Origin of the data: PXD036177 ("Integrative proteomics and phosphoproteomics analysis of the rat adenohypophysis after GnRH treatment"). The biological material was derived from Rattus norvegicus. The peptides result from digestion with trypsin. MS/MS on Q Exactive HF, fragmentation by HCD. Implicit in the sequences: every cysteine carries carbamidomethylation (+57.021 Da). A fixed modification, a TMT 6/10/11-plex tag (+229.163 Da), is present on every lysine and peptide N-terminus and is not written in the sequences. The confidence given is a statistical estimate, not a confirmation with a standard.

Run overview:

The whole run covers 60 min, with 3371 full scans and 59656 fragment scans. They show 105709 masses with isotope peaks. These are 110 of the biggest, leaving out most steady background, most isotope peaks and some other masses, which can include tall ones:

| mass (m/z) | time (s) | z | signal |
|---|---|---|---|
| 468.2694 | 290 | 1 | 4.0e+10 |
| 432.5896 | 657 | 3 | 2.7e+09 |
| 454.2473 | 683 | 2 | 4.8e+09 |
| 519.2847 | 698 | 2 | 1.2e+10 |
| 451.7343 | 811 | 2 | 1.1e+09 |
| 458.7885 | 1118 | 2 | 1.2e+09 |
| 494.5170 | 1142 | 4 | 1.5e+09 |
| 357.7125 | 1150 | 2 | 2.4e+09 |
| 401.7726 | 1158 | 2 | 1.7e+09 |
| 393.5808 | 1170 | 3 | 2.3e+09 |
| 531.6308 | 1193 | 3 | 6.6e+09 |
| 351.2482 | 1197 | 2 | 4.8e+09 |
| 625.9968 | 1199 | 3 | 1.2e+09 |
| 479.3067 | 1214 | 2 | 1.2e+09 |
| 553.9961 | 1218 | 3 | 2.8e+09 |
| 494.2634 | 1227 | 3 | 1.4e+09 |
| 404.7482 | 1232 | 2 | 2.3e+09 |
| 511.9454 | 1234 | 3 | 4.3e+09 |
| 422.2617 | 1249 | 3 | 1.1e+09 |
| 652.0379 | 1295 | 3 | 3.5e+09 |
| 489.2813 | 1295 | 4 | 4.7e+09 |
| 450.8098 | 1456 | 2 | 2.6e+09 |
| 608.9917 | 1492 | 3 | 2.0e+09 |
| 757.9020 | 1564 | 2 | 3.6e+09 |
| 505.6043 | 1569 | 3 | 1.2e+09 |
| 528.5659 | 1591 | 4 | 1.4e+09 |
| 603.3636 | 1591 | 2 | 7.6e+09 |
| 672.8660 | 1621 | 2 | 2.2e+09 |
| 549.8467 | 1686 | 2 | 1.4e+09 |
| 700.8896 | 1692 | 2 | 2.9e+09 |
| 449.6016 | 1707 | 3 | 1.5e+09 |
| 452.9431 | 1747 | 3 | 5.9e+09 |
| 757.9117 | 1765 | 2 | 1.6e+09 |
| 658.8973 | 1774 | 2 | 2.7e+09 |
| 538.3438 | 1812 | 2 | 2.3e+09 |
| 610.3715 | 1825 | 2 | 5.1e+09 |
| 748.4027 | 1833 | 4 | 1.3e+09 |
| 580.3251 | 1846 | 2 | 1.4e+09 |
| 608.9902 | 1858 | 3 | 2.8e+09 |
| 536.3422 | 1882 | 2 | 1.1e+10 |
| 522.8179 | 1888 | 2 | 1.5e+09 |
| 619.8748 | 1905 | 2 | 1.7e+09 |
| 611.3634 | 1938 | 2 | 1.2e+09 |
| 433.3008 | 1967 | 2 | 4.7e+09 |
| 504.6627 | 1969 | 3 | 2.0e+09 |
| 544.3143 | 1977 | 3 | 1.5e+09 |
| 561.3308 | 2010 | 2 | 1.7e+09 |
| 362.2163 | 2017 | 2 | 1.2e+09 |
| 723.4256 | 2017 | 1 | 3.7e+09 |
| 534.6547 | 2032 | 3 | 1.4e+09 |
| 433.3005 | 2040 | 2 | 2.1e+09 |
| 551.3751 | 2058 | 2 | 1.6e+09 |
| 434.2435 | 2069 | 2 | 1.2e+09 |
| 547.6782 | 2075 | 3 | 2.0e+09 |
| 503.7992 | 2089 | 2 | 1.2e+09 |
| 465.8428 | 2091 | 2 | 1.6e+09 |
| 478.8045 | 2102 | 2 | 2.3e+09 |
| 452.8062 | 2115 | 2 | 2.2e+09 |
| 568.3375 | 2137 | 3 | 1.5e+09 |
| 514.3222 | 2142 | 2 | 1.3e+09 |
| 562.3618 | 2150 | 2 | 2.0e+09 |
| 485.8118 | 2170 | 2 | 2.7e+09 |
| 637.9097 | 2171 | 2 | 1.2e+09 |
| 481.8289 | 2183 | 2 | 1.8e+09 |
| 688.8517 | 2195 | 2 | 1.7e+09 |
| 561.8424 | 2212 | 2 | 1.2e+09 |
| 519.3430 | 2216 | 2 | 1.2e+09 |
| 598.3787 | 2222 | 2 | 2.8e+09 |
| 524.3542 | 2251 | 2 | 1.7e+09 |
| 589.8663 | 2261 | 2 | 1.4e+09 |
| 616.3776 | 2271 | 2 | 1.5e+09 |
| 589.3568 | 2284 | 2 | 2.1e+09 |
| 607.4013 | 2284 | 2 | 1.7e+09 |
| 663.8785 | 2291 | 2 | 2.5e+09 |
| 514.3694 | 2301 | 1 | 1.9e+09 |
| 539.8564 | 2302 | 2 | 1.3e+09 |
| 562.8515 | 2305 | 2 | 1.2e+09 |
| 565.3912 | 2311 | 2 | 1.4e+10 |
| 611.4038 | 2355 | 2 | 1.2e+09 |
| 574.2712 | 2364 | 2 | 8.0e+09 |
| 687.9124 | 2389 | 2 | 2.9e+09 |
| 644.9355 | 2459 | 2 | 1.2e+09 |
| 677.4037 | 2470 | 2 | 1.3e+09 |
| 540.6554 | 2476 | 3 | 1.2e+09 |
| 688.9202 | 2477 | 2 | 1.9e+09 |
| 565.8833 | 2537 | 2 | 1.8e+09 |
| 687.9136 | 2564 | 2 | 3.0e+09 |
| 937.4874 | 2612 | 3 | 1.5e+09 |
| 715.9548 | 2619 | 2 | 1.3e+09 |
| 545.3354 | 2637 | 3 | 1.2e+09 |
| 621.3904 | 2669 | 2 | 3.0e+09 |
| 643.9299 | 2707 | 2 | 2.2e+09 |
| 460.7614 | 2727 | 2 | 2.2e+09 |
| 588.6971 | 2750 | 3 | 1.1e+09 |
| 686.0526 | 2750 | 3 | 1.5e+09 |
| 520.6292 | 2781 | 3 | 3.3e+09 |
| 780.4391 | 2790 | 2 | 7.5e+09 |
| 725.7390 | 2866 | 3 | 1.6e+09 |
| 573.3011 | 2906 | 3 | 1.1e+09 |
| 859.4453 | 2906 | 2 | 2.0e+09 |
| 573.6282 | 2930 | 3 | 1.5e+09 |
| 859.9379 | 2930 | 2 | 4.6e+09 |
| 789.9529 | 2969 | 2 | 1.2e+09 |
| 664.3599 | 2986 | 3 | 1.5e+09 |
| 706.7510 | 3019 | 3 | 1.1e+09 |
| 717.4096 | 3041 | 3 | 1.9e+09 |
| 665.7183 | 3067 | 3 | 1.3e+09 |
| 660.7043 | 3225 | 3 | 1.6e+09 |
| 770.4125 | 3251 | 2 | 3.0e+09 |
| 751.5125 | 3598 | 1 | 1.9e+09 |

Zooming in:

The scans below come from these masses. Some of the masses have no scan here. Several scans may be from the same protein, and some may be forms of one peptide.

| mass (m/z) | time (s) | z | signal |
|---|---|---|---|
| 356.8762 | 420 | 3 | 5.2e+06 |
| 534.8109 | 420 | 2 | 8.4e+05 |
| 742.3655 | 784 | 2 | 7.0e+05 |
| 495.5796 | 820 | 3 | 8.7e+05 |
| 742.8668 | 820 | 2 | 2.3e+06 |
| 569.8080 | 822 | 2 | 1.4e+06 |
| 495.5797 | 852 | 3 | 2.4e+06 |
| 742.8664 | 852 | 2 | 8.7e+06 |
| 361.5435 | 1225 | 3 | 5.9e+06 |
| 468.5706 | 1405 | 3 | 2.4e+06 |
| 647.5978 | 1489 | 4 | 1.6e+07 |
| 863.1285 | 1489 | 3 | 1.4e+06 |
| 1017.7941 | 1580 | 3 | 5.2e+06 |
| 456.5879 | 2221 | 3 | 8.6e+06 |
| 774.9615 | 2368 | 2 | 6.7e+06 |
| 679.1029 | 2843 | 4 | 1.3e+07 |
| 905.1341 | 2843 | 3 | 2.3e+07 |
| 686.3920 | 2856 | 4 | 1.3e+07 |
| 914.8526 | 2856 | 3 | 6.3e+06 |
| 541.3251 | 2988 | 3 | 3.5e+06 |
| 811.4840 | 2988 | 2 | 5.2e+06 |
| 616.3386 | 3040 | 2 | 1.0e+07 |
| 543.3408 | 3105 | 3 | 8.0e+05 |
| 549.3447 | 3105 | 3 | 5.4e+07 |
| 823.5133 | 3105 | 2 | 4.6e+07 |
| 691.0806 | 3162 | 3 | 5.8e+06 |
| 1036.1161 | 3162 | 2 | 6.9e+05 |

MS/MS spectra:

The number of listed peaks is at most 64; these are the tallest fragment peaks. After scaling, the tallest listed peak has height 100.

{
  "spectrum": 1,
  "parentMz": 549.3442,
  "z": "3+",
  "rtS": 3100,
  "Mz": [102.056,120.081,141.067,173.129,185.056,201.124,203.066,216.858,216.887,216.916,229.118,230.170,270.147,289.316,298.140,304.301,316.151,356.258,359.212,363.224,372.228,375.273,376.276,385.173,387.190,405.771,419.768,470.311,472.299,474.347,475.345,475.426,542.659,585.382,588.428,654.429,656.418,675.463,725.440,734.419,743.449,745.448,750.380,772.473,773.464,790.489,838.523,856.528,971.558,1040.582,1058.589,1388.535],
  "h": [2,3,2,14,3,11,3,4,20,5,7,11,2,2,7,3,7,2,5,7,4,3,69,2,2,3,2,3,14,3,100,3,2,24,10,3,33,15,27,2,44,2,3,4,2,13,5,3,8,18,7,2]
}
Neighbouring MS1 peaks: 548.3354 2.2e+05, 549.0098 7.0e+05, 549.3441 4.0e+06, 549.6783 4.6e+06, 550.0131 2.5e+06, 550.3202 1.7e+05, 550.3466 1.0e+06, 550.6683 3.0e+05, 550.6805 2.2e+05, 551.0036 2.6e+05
Putative peptide: ELLASIDSLVK
ID confidence: 99%
Lower-ranked matches: n/a
Protein: Nucleotide exchange factor SIL1 (Sil1, Q6P6S4)
Fragment annotation: y1 +K (376.276); y2 +V (475.345); y3 +L (588.428); y4 +S (675.463); y5 +D (790.489); b1 +E (359.212); b2 +L (472.299); b3 +L (585.382); b4 +A (656.418); b5 +S (743.449); b6 +I (856.528); b7 +D (971.558); b8 +S (1058.589); y5-H2O (772.473); y5-NH3 (773.464); b5-H2O (725.440); b6-H2O (838.523); b8-H2O (1040.582); int. SI-CO (173.129); int. DS-H2O (185.056); int. SI (201.124); int. DS (203.066); int. ID (229.118); int. SID-H2O (298.140); int. SID (316.151); int. ASID (387.190); imm. E (102.056); intact tag (230.170)

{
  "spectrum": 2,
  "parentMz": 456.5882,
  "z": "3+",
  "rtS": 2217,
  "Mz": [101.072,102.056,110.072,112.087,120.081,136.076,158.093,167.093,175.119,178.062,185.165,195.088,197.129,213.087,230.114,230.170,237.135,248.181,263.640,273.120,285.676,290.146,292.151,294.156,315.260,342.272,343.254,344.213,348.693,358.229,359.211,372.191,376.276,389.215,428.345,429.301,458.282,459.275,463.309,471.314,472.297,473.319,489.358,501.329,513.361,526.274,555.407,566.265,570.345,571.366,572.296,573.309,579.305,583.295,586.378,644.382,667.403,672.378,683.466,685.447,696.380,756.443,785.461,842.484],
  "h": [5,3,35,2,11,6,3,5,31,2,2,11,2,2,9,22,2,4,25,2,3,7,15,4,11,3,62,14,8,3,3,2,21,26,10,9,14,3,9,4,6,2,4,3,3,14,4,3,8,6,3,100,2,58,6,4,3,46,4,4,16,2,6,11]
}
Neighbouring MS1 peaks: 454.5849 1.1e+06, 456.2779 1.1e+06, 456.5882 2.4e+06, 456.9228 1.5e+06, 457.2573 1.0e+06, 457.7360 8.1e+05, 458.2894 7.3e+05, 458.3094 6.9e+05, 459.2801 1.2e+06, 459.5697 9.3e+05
Putative peptide: LDDVLGHVDR
ID confidence: 99%
Lower-ranked matches: n/a
Protein: O-phosphoseryl-tRNA(Sec) selenium transferase (Sepsecs, A6IJH3)
Fragment annotation: y1 +R (175.119); y2 +D (290.146); y3 +V (389.215); y4 +H (526.274); y4 2+ (263.640); y5 +G (583.295); y5 2+ (292.151); y6 +L (696.380); y6 2+ (348.693); b1 +L (343.254); b2 +D (458.282); b3 +D (573.309); b4 +V (672.378); b5 +L (785.461); b6 +G (842.484); y1-NH3 (158.093); y2-NH3 (273.120); y3-NH3 (372.191); y5-NH3 (566.265); a1 (315.260); a4 (644.382); int. GH-CO (167.093); int. GH (195.088); int. HV (237.135); int. GHV (294.156); imm. H (110.072); imm. R-NH3 (112.087); intact tag (230.170)

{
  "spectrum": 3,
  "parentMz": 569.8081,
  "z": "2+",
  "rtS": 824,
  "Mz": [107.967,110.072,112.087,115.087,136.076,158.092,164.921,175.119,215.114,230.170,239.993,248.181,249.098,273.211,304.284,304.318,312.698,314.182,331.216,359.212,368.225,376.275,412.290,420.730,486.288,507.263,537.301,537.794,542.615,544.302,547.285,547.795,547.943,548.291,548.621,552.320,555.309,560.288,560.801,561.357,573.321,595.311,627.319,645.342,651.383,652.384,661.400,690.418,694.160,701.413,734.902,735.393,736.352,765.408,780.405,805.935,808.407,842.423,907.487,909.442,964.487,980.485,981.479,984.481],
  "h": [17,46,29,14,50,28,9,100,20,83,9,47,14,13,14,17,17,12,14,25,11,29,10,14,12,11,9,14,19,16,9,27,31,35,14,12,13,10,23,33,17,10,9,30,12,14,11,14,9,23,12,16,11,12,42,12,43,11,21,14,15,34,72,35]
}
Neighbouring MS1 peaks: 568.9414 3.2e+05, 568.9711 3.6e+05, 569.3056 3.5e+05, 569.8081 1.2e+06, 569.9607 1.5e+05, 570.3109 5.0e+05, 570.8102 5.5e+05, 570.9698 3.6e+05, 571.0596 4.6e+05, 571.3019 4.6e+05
Putative peptide: EGQTYVGR
ID confidence: 95%
Lower-ranked matches: n/a
Protein: Kinesin family member 16B (Kif16b, A0ABK0L5F9)
Fragment annotation: y1 +R (175.119); y5 (595.311); y7 +GQ (780.405); b1 +E (359.212); b3 +GQ (544.302); b4 +T (645.342); b5 +Y (808.407); b6 +V (907.487); b7 +G (964.487); y1-NH3 (158.092); y2-NH3 (215.114); y3-NH3 (314.182); b4-H2O (627.319); a1 (331.216); precursor-H2O 2+ (560.801); imm. R-NH3 (112.087); imm. Y (136.076); intact tag (230.170)

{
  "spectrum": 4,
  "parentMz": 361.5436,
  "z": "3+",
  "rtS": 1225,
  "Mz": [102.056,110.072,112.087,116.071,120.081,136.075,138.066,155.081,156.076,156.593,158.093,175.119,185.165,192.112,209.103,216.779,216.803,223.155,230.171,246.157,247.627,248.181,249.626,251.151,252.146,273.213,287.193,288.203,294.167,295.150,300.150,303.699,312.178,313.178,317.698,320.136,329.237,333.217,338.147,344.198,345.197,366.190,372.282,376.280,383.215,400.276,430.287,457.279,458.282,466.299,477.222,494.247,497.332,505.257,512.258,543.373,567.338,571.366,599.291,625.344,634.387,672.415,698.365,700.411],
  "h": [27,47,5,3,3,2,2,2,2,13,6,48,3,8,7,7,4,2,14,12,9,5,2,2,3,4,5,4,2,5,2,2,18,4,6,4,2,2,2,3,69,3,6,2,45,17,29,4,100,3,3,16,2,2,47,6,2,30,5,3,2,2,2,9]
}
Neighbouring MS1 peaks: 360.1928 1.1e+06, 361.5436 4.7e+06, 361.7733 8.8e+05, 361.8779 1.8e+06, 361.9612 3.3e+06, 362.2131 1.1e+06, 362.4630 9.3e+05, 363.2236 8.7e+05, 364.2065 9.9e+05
Putative peptide: DLLEAHR
ID confidence: 90%
Lower-ranked matches: n/a
Protein: Alanine--tRNA ligase, mitochondrial (Aars2, D3ZX08)
Fragment annotation: y1 +R (175.119); y2 +H (312.178); y2 2+ (156.593); y3 +A (383.215); y3 2+ (192.112); y4 +E (512.258); y5 +L (625.344); y5 2+ (313.178); b1 +D (345.197); b2 +L (458.282); b3 +L (571.366); b4 +E (700.411); y1-NH3 (158.093); y2-H2O (294.167); y2-NH3 (295.150); y3-NH3 (366.190); y4-H2O (494.247); y4-H2O 2+ (247.627); a2 (430.287); a3 (543.373); a4 (672.415); int. AH (209.103); int. EAH-H2O (320.136); int. EAH (338.147); imm. E (102.056); imm. H (110.072); imm. R-NH3 (112.087); intact tag (230.171)

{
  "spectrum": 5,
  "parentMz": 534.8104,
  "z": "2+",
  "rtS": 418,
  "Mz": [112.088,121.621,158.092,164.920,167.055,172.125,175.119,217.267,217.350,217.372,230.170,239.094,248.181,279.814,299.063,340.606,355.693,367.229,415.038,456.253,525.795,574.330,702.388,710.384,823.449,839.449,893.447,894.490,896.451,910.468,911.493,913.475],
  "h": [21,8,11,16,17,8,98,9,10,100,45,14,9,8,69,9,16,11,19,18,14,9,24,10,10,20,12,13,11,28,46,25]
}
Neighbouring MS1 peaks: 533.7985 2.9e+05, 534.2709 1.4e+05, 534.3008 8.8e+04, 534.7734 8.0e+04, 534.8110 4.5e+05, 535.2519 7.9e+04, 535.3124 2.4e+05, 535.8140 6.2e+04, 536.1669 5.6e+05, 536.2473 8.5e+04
Putative peptide: HQTNLAR
ID confidence: 95%
Lower-ranked matches: n/a
Protein: Splicing factor 3A subunit 2 (Sf3a2, Q6AXT8)
Fragment annotation: y1 +R (175.119); y5 (574.330); y6 +Q (702.388); b1 +H (367.229); b4 +QTN (710.384); b4 2+ (355.693); b6 +LA (894.490); y1-NH3 (158.092); y4-NH3 (456.253); imm. R-NH3 (112.088); intact tag (230.170)

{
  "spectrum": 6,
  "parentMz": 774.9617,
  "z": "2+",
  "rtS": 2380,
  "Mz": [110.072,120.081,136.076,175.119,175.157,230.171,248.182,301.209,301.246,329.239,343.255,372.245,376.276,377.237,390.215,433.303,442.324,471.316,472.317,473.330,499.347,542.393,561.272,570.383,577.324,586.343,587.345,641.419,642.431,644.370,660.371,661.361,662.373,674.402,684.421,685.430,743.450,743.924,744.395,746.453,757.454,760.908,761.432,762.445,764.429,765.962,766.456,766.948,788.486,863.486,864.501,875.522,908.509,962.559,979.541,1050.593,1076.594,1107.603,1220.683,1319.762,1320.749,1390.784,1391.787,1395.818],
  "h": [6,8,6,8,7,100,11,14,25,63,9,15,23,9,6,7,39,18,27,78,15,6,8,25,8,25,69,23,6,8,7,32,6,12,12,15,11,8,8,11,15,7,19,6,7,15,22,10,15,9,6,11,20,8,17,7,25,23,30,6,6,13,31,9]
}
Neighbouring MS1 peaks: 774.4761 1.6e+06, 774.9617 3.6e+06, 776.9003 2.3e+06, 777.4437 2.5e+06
Putative peptide: VLGAAFSSNPK
ID confidence: 99%
Lower-ranked matches: n/a
Protein: Nucleotide exchange factor SIL1 (Sil1, Q6P6S4)
Fragment annotation: y1 +K (376.276); y2 +P (473.330); y4 +SN (674.402); y5 +S (761.432); y6 +F (908.509); y7 +A (979.541); y8 +A (1050.593); y9 +G (1107.603); y10 +L (1220.683); b1 +V (329.239); b2 +L (442.324); b3 +G (499.347); b4 +A (570.383); b5 +A (641.419); b6 +F (788.486); b7 +S (875.522); b8 +S (962.559); b9 +N (1076.594); a1 (301.246); precursor-H2O 2+ (765.962); precursor-NH3 2+ (766.456); imm. F (120.081); intact tag (230.171)

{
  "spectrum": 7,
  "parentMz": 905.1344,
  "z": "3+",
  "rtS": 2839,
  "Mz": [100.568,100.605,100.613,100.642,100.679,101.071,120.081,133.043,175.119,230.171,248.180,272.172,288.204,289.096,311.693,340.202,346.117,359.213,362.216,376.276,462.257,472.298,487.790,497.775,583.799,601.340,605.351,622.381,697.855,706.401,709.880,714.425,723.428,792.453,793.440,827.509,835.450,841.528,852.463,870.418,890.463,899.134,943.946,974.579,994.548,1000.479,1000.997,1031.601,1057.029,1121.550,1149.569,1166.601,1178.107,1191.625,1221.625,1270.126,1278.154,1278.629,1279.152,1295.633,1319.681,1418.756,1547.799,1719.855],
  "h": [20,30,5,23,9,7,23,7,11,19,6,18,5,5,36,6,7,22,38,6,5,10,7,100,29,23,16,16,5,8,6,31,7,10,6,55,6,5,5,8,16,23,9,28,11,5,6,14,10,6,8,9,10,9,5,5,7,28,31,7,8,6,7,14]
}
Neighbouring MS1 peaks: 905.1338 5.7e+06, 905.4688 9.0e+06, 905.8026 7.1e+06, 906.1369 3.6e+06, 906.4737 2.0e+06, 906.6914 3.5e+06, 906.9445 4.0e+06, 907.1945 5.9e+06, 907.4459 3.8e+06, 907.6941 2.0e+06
Putative peptide: ELELLFGCQVEGDAAETPPRPR
ID confidence: 99%
Lower-ranked matches: n/a
Protein: Dual specificity mitogen-activated protein kinase kinase 1 (Map2k1, Q01986)
Fragment annotation: y1 +R (175.119); y2 +P (272.172); y5 +PPR (622.381); y5 2+ (311.693); y6 +T (723.428); y6 2+ (362.216); y7 +E (852.463); y8 2+ +A (462.257); y9 +A (994.548); y9 2+ (497.775); y11 +GD (1166.601); y11 2+ (583.799); y12 +E (1295.633); y13 2+ +V (697.855); y16 2+ +GCQ (870.418); y17 2+ +F (943.946); y18 2+ +L (1000.479); y19 2+ +L (1057.029); y20 2+ +E (1121.550); b1 +E (359.213); b2 +L (472.298); b3 +E (601.340); b4 +L (714.425); b5 +L (827.509); b6 +F (974.579); b7 +G (1031.601); b8 +C (1191.625); b9 +Q (1319.681); b10 +V (1418.756); b11 +E (1547.799); b13 +GD (1719.855); b20 2+ (1221.625); y5-NH3 (605.351); y6-NH3 (706.401); y7-NH3 (835.450); y11-NH3 (1149.569); precursor-H2O 3+ (899.134); int. CQ (289.096); int. GCQ (346.117); imm. Q (101.071); imm. F (120.081); imm. C(cam) (133.043); intact tag (230.171)

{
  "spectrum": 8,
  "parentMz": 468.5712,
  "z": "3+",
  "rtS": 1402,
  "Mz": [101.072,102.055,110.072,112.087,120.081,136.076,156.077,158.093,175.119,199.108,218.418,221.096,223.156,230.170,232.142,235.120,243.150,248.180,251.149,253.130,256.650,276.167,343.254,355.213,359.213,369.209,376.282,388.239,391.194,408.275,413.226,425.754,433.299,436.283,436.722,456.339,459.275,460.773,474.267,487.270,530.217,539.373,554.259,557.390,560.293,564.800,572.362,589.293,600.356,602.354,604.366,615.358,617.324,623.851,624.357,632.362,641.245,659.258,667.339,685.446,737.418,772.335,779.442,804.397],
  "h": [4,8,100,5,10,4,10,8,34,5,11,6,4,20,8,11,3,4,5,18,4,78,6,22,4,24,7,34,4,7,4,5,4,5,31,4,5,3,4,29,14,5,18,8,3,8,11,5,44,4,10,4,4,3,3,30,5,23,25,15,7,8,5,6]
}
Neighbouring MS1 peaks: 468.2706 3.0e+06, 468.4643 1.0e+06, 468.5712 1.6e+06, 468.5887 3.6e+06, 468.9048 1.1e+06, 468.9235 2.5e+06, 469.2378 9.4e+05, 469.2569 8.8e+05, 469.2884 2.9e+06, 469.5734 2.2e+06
Putative peptide: no reliable match
A peptide near this m/z would explain some peaks: EQLHLYDTR [z=3] - y1 (175.119); y2 (276.167); y3 (391.194); b2 (487.270); y4 (554.259); b3 (600.356); y5 (667.339); b4 (737.418); y6 (804.397)

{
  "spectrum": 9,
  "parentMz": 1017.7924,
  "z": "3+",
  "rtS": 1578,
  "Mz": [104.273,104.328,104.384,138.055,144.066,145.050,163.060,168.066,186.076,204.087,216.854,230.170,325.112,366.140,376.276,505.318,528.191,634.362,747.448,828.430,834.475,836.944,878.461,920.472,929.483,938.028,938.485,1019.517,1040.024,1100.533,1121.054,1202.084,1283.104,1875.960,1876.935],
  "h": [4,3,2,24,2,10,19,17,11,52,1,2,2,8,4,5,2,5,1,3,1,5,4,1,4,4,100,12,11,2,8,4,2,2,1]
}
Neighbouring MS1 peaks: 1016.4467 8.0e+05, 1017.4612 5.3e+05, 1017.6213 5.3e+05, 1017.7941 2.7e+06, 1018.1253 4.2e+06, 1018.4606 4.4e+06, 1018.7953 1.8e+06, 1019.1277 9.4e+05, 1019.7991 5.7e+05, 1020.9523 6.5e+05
Putative peptide: FN[+1378.4757]SSSSSLEEK
ID confidence: 90%
Lower-ranked matches: n/a
Protein: Nucleotide exchange factor SIL1 (Sil1, Q6P6S4)
Fragment annotation: y1 +K (376.276); y2 +E (505.318); y3 +E (634.362); y4 +L (747.448); y5 +S (834.475); HexNAc fragment (138.055); HexNAc fragment (144.066); HexNAc-2H2O (168.066); HexNAc-H2O (186.076); HexNAc (204.087); HexHexNAc (366.140); Hex2HexNAc (528.191); Y0 2+ (836.944); Y1 2+ (938.485); Y2 2+ (1040.024); Y3 2+ (1121.054); Y4 2+ (1202.084); Y5 2+ (1283.104); Y1 (1875.960); intact tag (230.170)

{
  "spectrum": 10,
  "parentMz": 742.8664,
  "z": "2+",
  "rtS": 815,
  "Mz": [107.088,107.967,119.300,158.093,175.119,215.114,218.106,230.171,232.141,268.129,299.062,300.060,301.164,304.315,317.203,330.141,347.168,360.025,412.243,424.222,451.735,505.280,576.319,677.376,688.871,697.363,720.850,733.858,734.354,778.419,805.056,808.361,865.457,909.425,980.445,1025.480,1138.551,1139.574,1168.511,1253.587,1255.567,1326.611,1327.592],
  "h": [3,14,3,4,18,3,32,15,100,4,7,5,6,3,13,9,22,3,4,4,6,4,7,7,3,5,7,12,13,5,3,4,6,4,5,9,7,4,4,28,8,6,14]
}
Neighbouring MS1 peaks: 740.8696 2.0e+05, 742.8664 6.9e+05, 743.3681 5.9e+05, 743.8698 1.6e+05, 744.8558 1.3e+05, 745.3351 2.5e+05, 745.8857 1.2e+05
Putative peptide: SSTATTSCIN[+0.9840]GR
ID confidence: 99%
Lower-ranked matches: n/a
Protein: Similar to RIKEN cDNA 9330182L06 (Predicted), isoform CRA_a (Elapor2, A6K224)
Fragment annotation: y1 +R (175.119); y2 +G (232.141); y3 +N[+0.9840] (347.168); y7 (808.361); y9 +AT (980.445); y11 +ST (1168.511); b1 +S (317.203); b3 +ST (505.280); b4 +A (576.319); b5 +T (677.376); b6 +T (778.419); b7 +S (865.457); b8 +C (1025.480); b9 +I (1138.551); b10 +N[+0.9840] (1253.587); y1-NH3 (158.093); y2-NH3 (215.114); y3-NH3 (330.141); precursor-H2O 2+ (733.858); precursor-NH3 2+ (734.354); intact tag (230.171)

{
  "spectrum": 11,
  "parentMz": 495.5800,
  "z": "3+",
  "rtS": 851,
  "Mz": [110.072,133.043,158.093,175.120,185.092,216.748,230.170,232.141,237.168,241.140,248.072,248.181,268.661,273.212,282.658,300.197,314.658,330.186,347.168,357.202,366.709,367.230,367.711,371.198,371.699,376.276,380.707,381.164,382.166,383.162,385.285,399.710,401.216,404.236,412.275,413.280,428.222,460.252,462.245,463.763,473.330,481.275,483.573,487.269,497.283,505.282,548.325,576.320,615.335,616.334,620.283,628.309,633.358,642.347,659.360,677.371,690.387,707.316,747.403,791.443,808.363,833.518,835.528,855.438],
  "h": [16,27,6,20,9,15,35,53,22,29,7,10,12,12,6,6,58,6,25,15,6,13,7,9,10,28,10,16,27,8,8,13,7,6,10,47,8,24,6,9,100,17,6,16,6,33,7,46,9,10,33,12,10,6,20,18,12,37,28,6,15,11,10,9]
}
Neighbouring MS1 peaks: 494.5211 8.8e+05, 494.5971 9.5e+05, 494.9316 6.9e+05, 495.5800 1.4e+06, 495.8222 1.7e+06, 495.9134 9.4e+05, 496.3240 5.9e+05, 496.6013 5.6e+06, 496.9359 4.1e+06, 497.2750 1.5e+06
Same neutral mass as scan 10, in a different charge state. The peaks in common include scan 10's b3, b4, b5, y1, y2, y3 and y7.
Putative peptide: SSTATTSCIN[+0.9840]GR
ID confidence: 99%
Lower-ranked matches: n/a
Protein: Similar to RIKEN cDNA 9330182L06 (Predicted), isoform CRA_a (Elapor2, A6K224)
Fragment annotation: y1 +R (175.120); y2 +G (232.141); y3 +N[+0.9840] (347.168); y4 +I (460.252); y5 +C (620.283); y6 +S (707.316); y7 +T (808.363); b2 +SS (404.236); b3 +T (505.282); b4 +A (576.320); b5 +T (677.371); y1-NH3 (158.093); b3-H2O (487.269); b5-H2O (659.360); a4 (548.325); imm. C(cam) (133.043); intact tag (230.170)

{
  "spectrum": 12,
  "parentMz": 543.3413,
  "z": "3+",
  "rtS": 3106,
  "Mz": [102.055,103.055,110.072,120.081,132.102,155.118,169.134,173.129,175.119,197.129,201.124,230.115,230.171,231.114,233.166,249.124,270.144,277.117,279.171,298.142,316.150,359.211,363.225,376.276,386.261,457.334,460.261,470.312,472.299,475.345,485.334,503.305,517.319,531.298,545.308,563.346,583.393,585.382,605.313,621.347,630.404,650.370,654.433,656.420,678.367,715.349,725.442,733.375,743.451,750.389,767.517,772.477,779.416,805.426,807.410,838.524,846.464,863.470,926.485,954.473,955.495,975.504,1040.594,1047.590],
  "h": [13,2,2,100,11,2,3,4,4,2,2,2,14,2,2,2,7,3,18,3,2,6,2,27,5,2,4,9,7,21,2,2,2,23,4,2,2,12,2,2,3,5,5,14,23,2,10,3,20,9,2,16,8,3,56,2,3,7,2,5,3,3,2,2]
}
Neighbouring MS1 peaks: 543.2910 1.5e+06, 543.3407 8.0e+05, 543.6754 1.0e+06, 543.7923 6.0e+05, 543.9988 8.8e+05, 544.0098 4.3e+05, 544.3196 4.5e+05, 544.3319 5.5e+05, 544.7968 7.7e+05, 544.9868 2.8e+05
Putative peptide: ELLASIDS[-18.0106]LVK
ID confidence: 50%
Lower-ranked matches: ELLASID[-18.0106]SLVK (40%)
These differ only in where the modification sits.
Protein: Nucleotide exchange factor SIL1 (Sil1, Q6P6S4)
Fragment annotation for the first candidate: y1 +K (376.276); y2 +V (475.345); y5 +DS[-18.0106]L (772.477); b1 +E (359.211); b2 +L (472.299); b3 +L (585.382); b4 +A (656.420); b5 +S (743.451); b8 +IDS[-18.0106] (1040.594); y2-H2O (457.334); b5-H2O (725.442); b6-H2O (838.524); int. IDS[-18.0106] (298.142); int. SID (316.150); imm. E (102.055); intact tag (230.171)

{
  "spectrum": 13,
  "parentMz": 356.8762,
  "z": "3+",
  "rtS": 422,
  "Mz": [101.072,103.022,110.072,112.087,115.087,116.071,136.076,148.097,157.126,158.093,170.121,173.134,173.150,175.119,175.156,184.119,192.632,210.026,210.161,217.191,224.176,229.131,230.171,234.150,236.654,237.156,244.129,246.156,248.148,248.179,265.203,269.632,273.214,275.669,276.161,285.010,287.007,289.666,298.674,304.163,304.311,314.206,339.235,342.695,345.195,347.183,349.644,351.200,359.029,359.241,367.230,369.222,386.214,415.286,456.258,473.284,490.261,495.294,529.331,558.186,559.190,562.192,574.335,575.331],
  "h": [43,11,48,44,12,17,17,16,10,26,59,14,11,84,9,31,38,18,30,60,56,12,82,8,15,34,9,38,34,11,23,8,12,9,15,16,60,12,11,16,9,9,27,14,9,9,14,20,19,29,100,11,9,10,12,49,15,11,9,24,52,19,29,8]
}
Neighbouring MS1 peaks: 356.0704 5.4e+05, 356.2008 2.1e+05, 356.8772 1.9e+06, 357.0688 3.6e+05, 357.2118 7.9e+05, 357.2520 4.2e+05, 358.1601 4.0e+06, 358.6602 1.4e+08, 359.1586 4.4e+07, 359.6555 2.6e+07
Same neutral mass as scan 5, at another charge and at about the same time. Shared peaks include that scan's b1, y1 and y5.
Putative peptide: HQTNLAR
ID confidence: 99%
Lower-ranked matches: n/a
Protein: Splicing factor 3A subunit 2 (Sf3a2, Q6AXT8)
Fragment annotation: y1 +R (175.119); y2 +A (246.156); y3 +L (359.241); y4 +N (473.284); y5 +T (574.335); b1 +H (367.230); b1 2+ (184.119); b2 +Q (495.294); b2 2+ (248.148); b3 2+ +T (298.674); y1-NH3 (158.093); y2-NH3 (229.131); y4-NH3 (456.258); y6-H2O 2+ (342.695); b3-H2O 2+ (289.666); b4-NH3 2+ (347.183); a1 (339.235); precursor-NH3 3+ (351.200); imm. Q (101.072); imm. H (110.072); imm. R-NH3 (112.087); intact tag (230.171)

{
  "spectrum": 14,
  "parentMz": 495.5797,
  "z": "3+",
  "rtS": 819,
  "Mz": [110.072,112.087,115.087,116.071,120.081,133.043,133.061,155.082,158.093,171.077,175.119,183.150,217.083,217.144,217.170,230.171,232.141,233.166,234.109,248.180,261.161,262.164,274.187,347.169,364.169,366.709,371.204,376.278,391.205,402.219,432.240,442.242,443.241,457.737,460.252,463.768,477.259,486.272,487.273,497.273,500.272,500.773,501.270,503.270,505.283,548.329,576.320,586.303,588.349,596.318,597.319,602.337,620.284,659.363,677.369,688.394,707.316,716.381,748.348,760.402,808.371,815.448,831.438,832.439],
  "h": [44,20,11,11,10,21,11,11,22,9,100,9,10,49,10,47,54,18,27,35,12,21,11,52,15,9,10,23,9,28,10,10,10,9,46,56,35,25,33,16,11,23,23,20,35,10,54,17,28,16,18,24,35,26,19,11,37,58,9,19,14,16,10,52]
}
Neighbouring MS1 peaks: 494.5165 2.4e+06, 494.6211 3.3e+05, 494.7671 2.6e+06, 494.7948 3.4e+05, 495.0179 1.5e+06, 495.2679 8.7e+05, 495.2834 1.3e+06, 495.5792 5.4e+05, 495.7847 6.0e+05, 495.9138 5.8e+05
The same precursor as scan 11. The peaks in common include scan 11's b5, y1, y2, y3, y4, y5, y6 and y7.
Putative peptide: SSTATTSCIN[+0.9840]GR
ID confidence: 99%
Lower-ranked matches: n/a
Protein: Similar to RIKEN cDNA 9330182L06 (Predicted), isoform CRA_a (Elapor2, A6K224)
Fragment annotation: y1 +R (175.119); y2 +G (232.141); y3 +N[+0.9840] (347.169); y4 +I (460.252); y5 +C (620.284); y6 +S (707.316); y7 +T (808.371); b3 +SST (505.283); b4 +A (576.320); b5 +T (677.369); y1-NH3 (158.093); y4-H2O (442.242); b3-H2O (487.273); b5-H2O (659.363); b6-H2O (760.402); a4 (548.329); imm. R-NH3 (112.087); imm. C(cam) (133.043); intact tag (230.171)

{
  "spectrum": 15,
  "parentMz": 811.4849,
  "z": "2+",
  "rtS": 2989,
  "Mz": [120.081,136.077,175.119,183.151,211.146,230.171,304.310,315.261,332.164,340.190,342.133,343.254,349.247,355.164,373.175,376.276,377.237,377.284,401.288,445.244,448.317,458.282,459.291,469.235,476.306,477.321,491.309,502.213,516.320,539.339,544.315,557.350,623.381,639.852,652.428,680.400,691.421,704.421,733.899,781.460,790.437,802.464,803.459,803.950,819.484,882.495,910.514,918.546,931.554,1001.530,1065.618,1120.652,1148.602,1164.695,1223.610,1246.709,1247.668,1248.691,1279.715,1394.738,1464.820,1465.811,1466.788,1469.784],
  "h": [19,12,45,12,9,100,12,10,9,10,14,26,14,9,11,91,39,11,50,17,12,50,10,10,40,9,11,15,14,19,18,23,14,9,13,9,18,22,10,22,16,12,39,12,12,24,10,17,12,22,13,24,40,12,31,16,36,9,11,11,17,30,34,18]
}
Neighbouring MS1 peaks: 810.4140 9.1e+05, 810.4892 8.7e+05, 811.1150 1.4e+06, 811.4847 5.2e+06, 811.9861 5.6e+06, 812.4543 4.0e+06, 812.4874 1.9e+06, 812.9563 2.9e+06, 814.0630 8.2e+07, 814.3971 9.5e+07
Putative peptide: IDVFVQSLDK
ID confidence: 99%
Lower-ranked matches: n/a
Protein: O-phosphoseryl-tRNA(Sec) selenium transferase (Sepsecs, A6IJH3)
Fragment annotation: y1 +K (376.276); y2 +D (491.309); y4 +SL (691.421); y5 +Q (819.484); y6 +V (918.546); y7 +F (1065.618); y8 +V (1164.695); y9 +D (1279.715); b1 +I (343.254); b2 +D (458.282); b3 +V (557.350); b4 +F (704.421); b6 +VQ (931.554); b9 +SLD (1246.709); b3-H2O (539.339); a1 (315.261); precursor-H2O 2+ (802.464); imm. F (120.081); intact tag (230.171)

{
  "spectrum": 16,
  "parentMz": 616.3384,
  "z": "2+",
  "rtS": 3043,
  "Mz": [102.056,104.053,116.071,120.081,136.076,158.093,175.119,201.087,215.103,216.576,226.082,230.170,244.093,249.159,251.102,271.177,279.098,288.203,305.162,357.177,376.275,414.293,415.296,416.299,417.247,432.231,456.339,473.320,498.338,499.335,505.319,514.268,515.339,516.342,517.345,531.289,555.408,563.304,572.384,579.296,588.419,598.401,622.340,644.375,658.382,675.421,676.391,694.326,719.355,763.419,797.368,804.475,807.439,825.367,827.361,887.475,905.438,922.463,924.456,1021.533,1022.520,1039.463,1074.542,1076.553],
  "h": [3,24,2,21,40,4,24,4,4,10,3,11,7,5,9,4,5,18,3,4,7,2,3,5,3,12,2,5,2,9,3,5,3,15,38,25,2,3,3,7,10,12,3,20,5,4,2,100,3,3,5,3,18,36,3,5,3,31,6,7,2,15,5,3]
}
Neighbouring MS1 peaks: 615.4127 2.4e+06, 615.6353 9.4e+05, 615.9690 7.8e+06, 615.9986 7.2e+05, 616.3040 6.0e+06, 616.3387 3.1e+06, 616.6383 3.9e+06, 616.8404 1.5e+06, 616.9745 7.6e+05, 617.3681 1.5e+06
Putative peptide: DAFLSFFR
ID confidence: 70%
Lower-ranked matches: n/a
Protein: Alanine--tRNA ligase, mitochondrial (Aars2, D3ZX08), if the peptide is right
Fragment annotation: y1 +R (175.119); y7 (887.475); b3 +DAF (563.304); b4 +L (676.391); b5 +S (763.419); y1-NH3 (158.093); y2-NH3 (305.162); b4-H2O (658.382); imm. F (120.081); intact tag (230.170)
Another precursor seems to contribute: SDFDMVDYLNELR [z=3] - y2 (288.203); y3 (417.247); b2 (432.231); y4 (531.289); b3 (579.296); y5 (644.375); b4 (694.326); y6 (807.439); b5 (825.367); y7 (922.463); y8 (1021.533); b7 (1039.463)

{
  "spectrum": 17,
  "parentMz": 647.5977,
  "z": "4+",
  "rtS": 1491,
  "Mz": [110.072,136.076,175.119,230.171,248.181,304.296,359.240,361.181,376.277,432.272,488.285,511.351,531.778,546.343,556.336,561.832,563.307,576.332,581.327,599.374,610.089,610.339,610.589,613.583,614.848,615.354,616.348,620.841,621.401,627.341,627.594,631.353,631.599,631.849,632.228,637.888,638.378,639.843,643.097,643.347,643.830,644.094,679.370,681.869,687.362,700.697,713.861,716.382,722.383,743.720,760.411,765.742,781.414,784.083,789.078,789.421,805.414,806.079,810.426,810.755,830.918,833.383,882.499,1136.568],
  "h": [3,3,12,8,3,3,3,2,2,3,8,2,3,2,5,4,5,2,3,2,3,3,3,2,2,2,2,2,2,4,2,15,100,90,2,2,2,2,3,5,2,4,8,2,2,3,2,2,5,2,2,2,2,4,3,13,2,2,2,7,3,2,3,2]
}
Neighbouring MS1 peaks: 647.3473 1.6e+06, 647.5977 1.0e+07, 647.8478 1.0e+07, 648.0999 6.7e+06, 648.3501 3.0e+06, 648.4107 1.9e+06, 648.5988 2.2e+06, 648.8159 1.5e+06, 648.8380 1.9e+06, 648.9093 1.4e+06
Putative peptide: FKEGTEM[+15.9949]ENSKDELAR
ID confidence: 90%
Lower-ranked matches: n/a
Protein: Nucleotide exchange factor SIL1 (Sil1, Q6P6S4)
Fragment annotation: y1 +R (175.119); y3 +LA (359.240); y4 +E (488.285); y8 2+ (581.327); b3 2+ +FKE (432.272); b8 2+ (713.861); b12 3+ (700.697); b13 3+ +E (743.720); b14 3+ +L (781.414); b10-H2O 2+ (805.414); precursor-CH4SO 4+ (631.599); precursor-H2O 4+ (643.097); precursor-NH3 4+ (643.347); intact tag (230.171); precursor-CH4SO 4+ isotope (631.849)

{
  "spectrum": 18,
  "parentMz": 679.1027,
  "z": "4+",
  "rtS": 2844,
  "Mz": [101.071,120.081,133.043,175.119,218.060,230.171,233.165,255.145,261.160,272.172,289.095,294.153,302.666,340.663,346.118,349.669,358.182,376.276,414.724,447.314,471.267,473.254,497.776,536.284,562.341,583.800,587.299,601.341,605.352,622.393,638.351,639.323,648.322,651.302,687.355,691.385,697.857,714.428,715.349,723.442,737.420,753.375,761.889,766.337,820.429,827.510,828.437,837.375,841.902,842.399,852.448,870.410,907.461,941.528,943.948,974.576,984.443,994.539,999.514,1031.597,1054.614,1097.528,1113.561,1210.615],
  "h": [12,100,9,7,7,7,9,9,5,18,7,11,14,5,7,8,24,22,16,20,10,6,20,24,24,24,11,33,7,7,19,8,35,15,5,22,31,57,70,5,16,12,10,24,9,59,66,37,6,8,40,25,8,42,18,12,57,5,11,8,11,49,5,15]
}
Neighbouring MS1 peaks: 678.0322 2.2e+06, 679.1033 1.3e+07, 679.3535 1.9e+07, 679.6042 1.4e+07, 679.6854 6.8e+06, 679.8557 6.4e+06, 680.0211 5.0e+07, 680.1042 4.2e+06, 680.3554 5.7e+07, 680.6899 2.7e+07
Same neutral mass as scan 7, in a different charge state and at about the same time. The peaks in common include scan 7's y1, y2, y9, y9 2+, y11 2+, y13 2+, y16 2+ and y17 2+.
Putative peptide: ELELLFGCQVEGDAAETPPRPR
ID confidence: 99%
Lower-ranked matches: n/a
Protein: Dual specificity mitogen-activated protein kinase kinase 1 (Map2k1, Q01986)
Fragment annotation: y1 +R (175.119); y2 +P (272.172); y9 (994.539); y9 2+ (497.776); y11 2+ +GD (583.800); y12 2+ +E (648.322); y13 2+ +V (697.857); y14 2+ +Q (761.889); y15 2+ +C (841.902); y16 2+ +G (870.410); y17 2+ +F (943.948); b3 +ELE (601.341); b4 +L (714.428); b5 +L (827.510); b6 +F (974.576); b7 +G (1031.597); y2-NH3 (255.145); y5-NH3 (605.352); y12-H2O 2+ (639.323); y14-NH3 2+ (753.375); int. GCQ (346.118); imm. Q (101.071); imm. F (120.081); imm. C(cam) (133.043); intact tag (230.171); y15 2+ isotope (842.399)
Another precursor seems to contribute: NENQLIIFADDTYPR [z=3] - b2 (473.254); y4 (536.284); b3 (587.299); y6 (766.337); y7 (837.375); b6 (941.528); y8 (984.443); b7 (1054.614); y9 (1097.528); y10 (1210.615)

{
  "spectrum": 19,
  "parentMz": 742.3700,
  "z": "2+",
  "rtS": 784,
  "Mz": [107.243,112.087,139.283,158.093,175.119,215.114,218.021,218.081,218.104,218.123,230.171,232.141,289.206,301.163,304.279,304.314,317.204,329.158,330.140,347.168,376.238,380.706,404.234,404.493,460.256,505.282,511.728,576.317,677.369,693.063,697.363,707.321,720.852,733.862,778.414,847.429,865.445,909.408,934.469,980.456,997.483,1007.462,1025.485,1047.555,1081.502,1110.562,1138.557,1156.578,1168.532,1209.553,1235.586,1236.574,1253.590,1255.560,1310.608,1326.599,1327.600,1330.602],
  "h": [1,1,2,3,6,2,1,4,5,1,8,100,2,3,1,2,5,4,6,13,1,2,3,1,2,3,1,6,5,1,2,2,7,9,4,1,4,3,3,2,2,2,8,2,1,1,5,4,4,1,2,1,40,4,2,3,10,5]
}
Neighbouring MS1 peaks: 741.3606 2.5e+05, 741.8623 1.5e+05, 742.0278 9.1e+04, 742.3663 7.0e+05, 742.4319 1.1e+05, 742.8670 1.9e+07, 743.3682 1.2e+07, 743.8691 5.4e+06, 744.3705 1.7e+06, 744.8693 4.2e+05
Compared with scan 14, the neutral mass is about 0.99 Da lighter. Shared peaks include scan 14's b3, b4, b5, y1 and y2.
Putative peptide: SSTATTSCINGR
ID confidence: 90%
Lower-ranked matches: n/a
Protein: Similar to RIKEN cDNA 9330182L06 (Predicted), isoform CRA_a (Elapor2, A6K224)
Fragment annotation: y1 +R (175.119); y2 +G (232.141); b1 +S (317.204); b2 +S (404.234); b3 +T (505.282); b4 +A (576.317); b5 +T (677.369); b6 +T (778.414); b7 +S (865.445); b8 +C (1025.485); b9 +I (1138.557); y1-NH3 (158.093); y2-NH3 (215.114); y3-NH3 (329.158); b7-H2O (847.429); b8-H2O (1007.462); b10-NH3 (1235.586); a1 (289.206); a2 (376.238); a8 (997.483); a9 (1110.562); precursor-NH3 2+ (733.862); imm. R-NH3 (112.087); intact tag (230.171)

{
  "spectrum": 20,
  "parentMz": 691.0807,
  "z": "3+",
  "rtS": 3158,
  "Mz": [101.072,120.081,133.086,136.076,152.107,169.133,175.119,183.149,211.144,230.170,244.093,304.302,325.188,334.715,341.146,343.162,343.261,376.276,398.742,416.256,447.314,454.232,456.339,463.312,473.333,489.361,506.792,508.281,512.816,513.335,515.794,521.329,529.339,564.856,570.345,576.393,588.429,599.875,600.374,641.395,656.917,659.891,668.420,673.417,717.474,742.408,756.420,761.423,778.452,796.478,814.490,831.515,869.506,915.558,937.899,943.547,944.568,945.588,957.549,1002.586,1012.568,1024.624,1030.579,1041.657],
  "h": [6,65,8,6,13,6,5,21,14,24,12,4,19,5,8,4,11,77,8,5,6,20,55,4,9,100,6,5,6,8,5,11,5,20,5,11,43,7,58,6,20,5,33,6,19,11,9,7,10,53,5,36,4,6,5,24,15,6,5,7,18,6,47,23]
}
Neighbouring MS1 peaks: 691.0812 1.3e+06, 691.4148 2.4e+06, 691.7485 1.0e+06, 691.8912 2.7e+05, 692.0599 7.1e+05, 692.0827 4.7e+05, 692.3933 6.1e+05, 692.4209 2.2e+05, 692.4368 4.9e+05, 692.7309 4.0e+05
Putative peptide: ILPDQFSPLNEVLK
ID confidence: 99%
Lower-ranked matches: n/a
Protein: DmX-like protein 1 (Dmxl1, A0A8I5ZU67)
Fragment annotation: y1 +K (376.276); y2 +L (489.361); y3 +V (588.429); y4 +E (717.474); y5 +N (831.515); y7 +PL (1041.657); y7 2+ (521.329); b2 +IL (456.339); b4 +PD (668.420); b5 +Q (796.478); b6 +F (943.547); b7 +S (1030.579); y5-NH3 (814.490); y7-NH3 (1024.624); y7-NH3 2+ (512.816); b7-H2O (1012.568); a6 (915.558); a7 (1002.586); int. LP-CO (183.149); int. LP (211.144); int. DQ (244.093); int. PLN (325.188); int. PDQ (341.146); int. NEV (343.162); int. LPDQ (454.232); imm. Q (101.072); imm. F (120.081); intact tag (230.170)

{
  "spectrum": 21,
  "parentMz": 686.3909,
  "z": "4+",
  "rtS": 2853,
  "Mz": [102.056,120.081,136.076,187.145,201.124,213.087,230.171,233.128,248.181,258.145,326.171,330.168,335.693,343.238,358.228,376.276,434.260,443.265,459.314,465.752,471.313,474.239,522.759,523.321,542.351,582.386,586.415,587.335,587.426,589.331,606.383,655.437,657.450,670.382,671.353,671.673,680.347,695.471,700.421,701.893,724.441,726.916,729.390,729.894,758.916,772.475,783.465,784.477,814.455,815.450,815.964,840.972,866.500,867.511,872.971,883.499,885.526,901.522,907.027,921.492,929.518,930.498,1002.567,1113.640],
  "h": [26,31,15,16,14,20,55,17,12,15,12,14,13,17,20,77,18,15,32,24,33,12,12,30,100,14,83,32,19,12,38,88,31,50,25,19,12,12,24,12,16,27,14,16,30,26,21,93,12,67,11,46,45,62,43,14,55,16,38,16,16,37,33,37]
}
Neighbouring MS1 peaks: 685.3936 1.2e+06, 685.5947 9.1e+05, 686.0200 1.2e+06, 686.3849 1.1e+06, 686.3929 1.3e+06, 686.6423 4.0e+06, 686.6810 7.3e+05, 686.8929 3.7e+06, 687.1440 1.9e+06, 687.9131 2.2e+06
Putative peptide: QLALETIDINKDPYFM[+15.9949]K
ID confidence: 99%
Lower-ranked matches: n/a
Protein: Splicing factor 3A subunit 2 (Sf3a2, Q6AXT8)
Fragment annotation: y1 +K (376.276); y3 +FM[+15.9949] (670.382); y3 2+ (335.693); y5 +PY (930.498); y5 2+ (465.752); y7 2+ +KD (701.893); y8 2+ +N (758.916); y9 2+ +I (815.450); y10 2+ +D (872.971); y11 2+ +I (929.518); b1 +Q (358.228); b2 +L (471.313); b3 +A (542.351); b4 +L (655.437); b5 +E (784.477); b6 +T (885.526); b8 +ID (1113.640); b12 2+ (907.027); y2-CH4SO (459.314); y3-CH4SO (606.383); y5-CH4SO (866.500); y8-CH4SO 2+ (726.916); y10-CH4SO 2+ (840.972); b6-H2O (867.511); int. DP (213.087); int. TID (330.168); int. NKD (587.335); int. DINK (700.421); imm. E (102.056); imm. F (120.081); imm. Y (136.076); intact tag (230.171)

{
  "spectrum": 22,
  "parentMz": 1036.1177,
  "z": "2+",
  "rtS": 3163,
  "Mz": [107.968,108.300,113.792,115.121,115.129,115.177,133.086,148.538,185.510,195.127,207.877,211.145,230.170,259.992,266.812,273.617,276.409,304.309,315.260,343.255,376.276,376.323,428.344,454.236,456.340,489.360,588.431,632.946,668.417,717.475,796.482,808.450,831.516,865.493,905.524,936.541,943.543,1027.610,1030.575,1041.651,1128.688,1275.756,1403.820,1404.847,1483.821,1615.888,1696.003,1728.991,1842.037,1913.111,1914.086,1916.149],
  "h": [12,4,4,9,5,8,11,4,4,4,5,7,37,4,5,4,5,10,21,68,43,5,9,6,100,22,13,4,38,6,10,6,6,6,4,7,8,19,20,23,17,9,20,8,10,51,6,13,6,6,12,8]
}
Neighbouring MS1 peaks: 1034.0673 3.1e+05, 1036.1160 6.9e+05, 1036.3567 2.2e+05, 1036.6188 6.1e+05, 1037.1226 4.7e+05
The same neutral mass as scan 20, in a different charge state and at about the same time. The peaks in common include that scan's b6, b7, y1, y2, y3, y4, y5 and y7.
Putative peptide: ILPDQFSPLNEVLK
ID confidence: 99%
Lower-ranked matches: n/a
Protein: DmX-like protein 1 (Dmxl1, A0A8I5ZU67)
Fragment annotation: y1 +K (376.276); y2 +L (489.360); y3 +V (588.431); y4 +E (717.475); y5 +N (831.516); y7 +PL (1041.651); y8 +S (1128.688); y9 +F (1275.756); y10 +Q (1403.820); y12 +PD (1615.888); y12 2+ (808.450); y13 +L (1728.991); b1 +I (343.255); b2 +L (456.340); b4 +PD (668.417); b5 +Q (796.482); b6 +F (943.543); b7 +S (1030.575); b11 (1483.821); a1 (315.260); a2 (428.344); precursor-NH3 2+ (1027.610); int. LP (211.145); intact tag (230.170)

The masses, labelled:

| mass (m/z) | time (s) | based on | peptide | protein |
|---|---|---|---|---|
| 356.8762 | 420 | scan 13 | HQTNLAR | Sf3a2 |
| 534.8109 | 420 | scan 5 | HQTNLAR | Sf3a2 |
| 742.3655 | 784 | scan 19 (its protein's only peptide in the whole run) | SSTATTSCINGR | Elapor2 (rests on one peptide) |
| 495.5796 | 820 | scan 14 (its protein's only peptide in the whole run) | SSTATTSCIN[+0.9840]GR | Elapor2 (rests on one peptide) |
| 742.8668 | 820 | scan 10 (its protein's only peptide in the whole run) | SSTATTSCIN[+0.9840]GR | Elapor2 (rests on one peptide) |
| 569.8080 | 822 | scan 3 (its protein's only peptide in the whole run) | EGQTYVGR | Kif16b (rests on one peptide) |
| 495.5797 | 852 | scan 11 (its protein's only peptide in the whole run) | SSTATTSCIN[+0.9840]GR | Elapor2 (rests on one peptide) |
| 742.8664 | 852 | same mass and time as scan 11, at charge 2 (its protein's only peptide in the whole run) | SSTATTSCIN[+0.9840]GR | Elapor2 (rests on one peptide) |
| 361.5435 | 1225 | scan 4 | DLLEAHR | Aars2 |
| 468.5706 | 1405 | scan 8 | unlabelled | - |
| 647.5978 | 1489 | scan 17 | FKEGTEM[+15.9949]ENSKDELAR | Sil1 |
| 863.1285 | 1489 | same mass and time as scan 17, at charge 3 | FKEGTEM[+15.9949]ENSKDELAR | Sil1 |
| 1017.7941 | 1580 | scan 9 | FN[+1378.4757]SSSSSLEEK | Sil1 |
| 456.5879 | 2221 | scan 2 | LDDVLGHVDR | Sepsecs |
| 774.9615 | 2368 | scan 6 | VLGAAFSSNPK | Sil1 |
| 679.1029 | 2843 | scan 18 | ELELLFGCQVEGDAAETPPRPR | Map2k1 |
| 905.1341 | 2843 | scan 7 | ELELLFGCQVEGDAAETPPRPR | Map2k1 |
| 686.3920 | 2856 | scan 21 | QLALETIDINKDPYFM[+15.9949]K | Sf3a2 |
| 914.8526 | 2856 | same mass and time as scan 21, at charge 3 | QLALETIDINKDPYFM[+15.9949]K | Sf3a2 |
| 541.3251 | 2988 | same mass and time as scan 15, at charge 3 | IDVFVQSLDK | Sepsecs |
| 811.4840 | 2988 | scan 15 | IDVFVQSLDK | Sepsecs |
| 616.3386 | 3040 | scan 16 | DAFLSFFR (uncertain) | Aars2, if the peptide is right |
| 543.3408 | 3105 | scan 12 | ELLASIDS[-18.0106]LVK (site uncertain) | Sil1 |
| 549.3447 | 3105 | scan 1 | ELLASIDSLVK | Sil1 |
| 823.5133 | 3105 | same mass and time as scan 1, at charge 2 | ELLASIDSLVK | Sil1 |
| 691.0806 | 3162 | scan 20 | ILPDQFSPLNEVLK | Dmxl1 |
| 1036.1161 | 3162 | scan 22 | ILPDQFSPLNEVLK | Dmxl1 |

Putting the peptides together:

- Scans 1, 6, 9, 12 and 17: 4 peptides of Nucleotide exchange factor SIL1 (Sil1, Q6P6S4). These scans cover residues 142-157, 196-206, 253-263 and 452-462 of its 465 residues.
- Scans 2 and 15: 2 peptides of O-phosphoseryl-tRNA(Sec) selenium transferase (Sepsecs, A6IJH3). These scans cover residues 275-284 and 491-500 of its 504 residues.
- Scans 5, 13 and 21: 2 peptides of Splicing factor 3A subunit 2 (Sf3a2, Q6AXT8). These scans cover residues 32-48 and 78-84 of its 471 residues.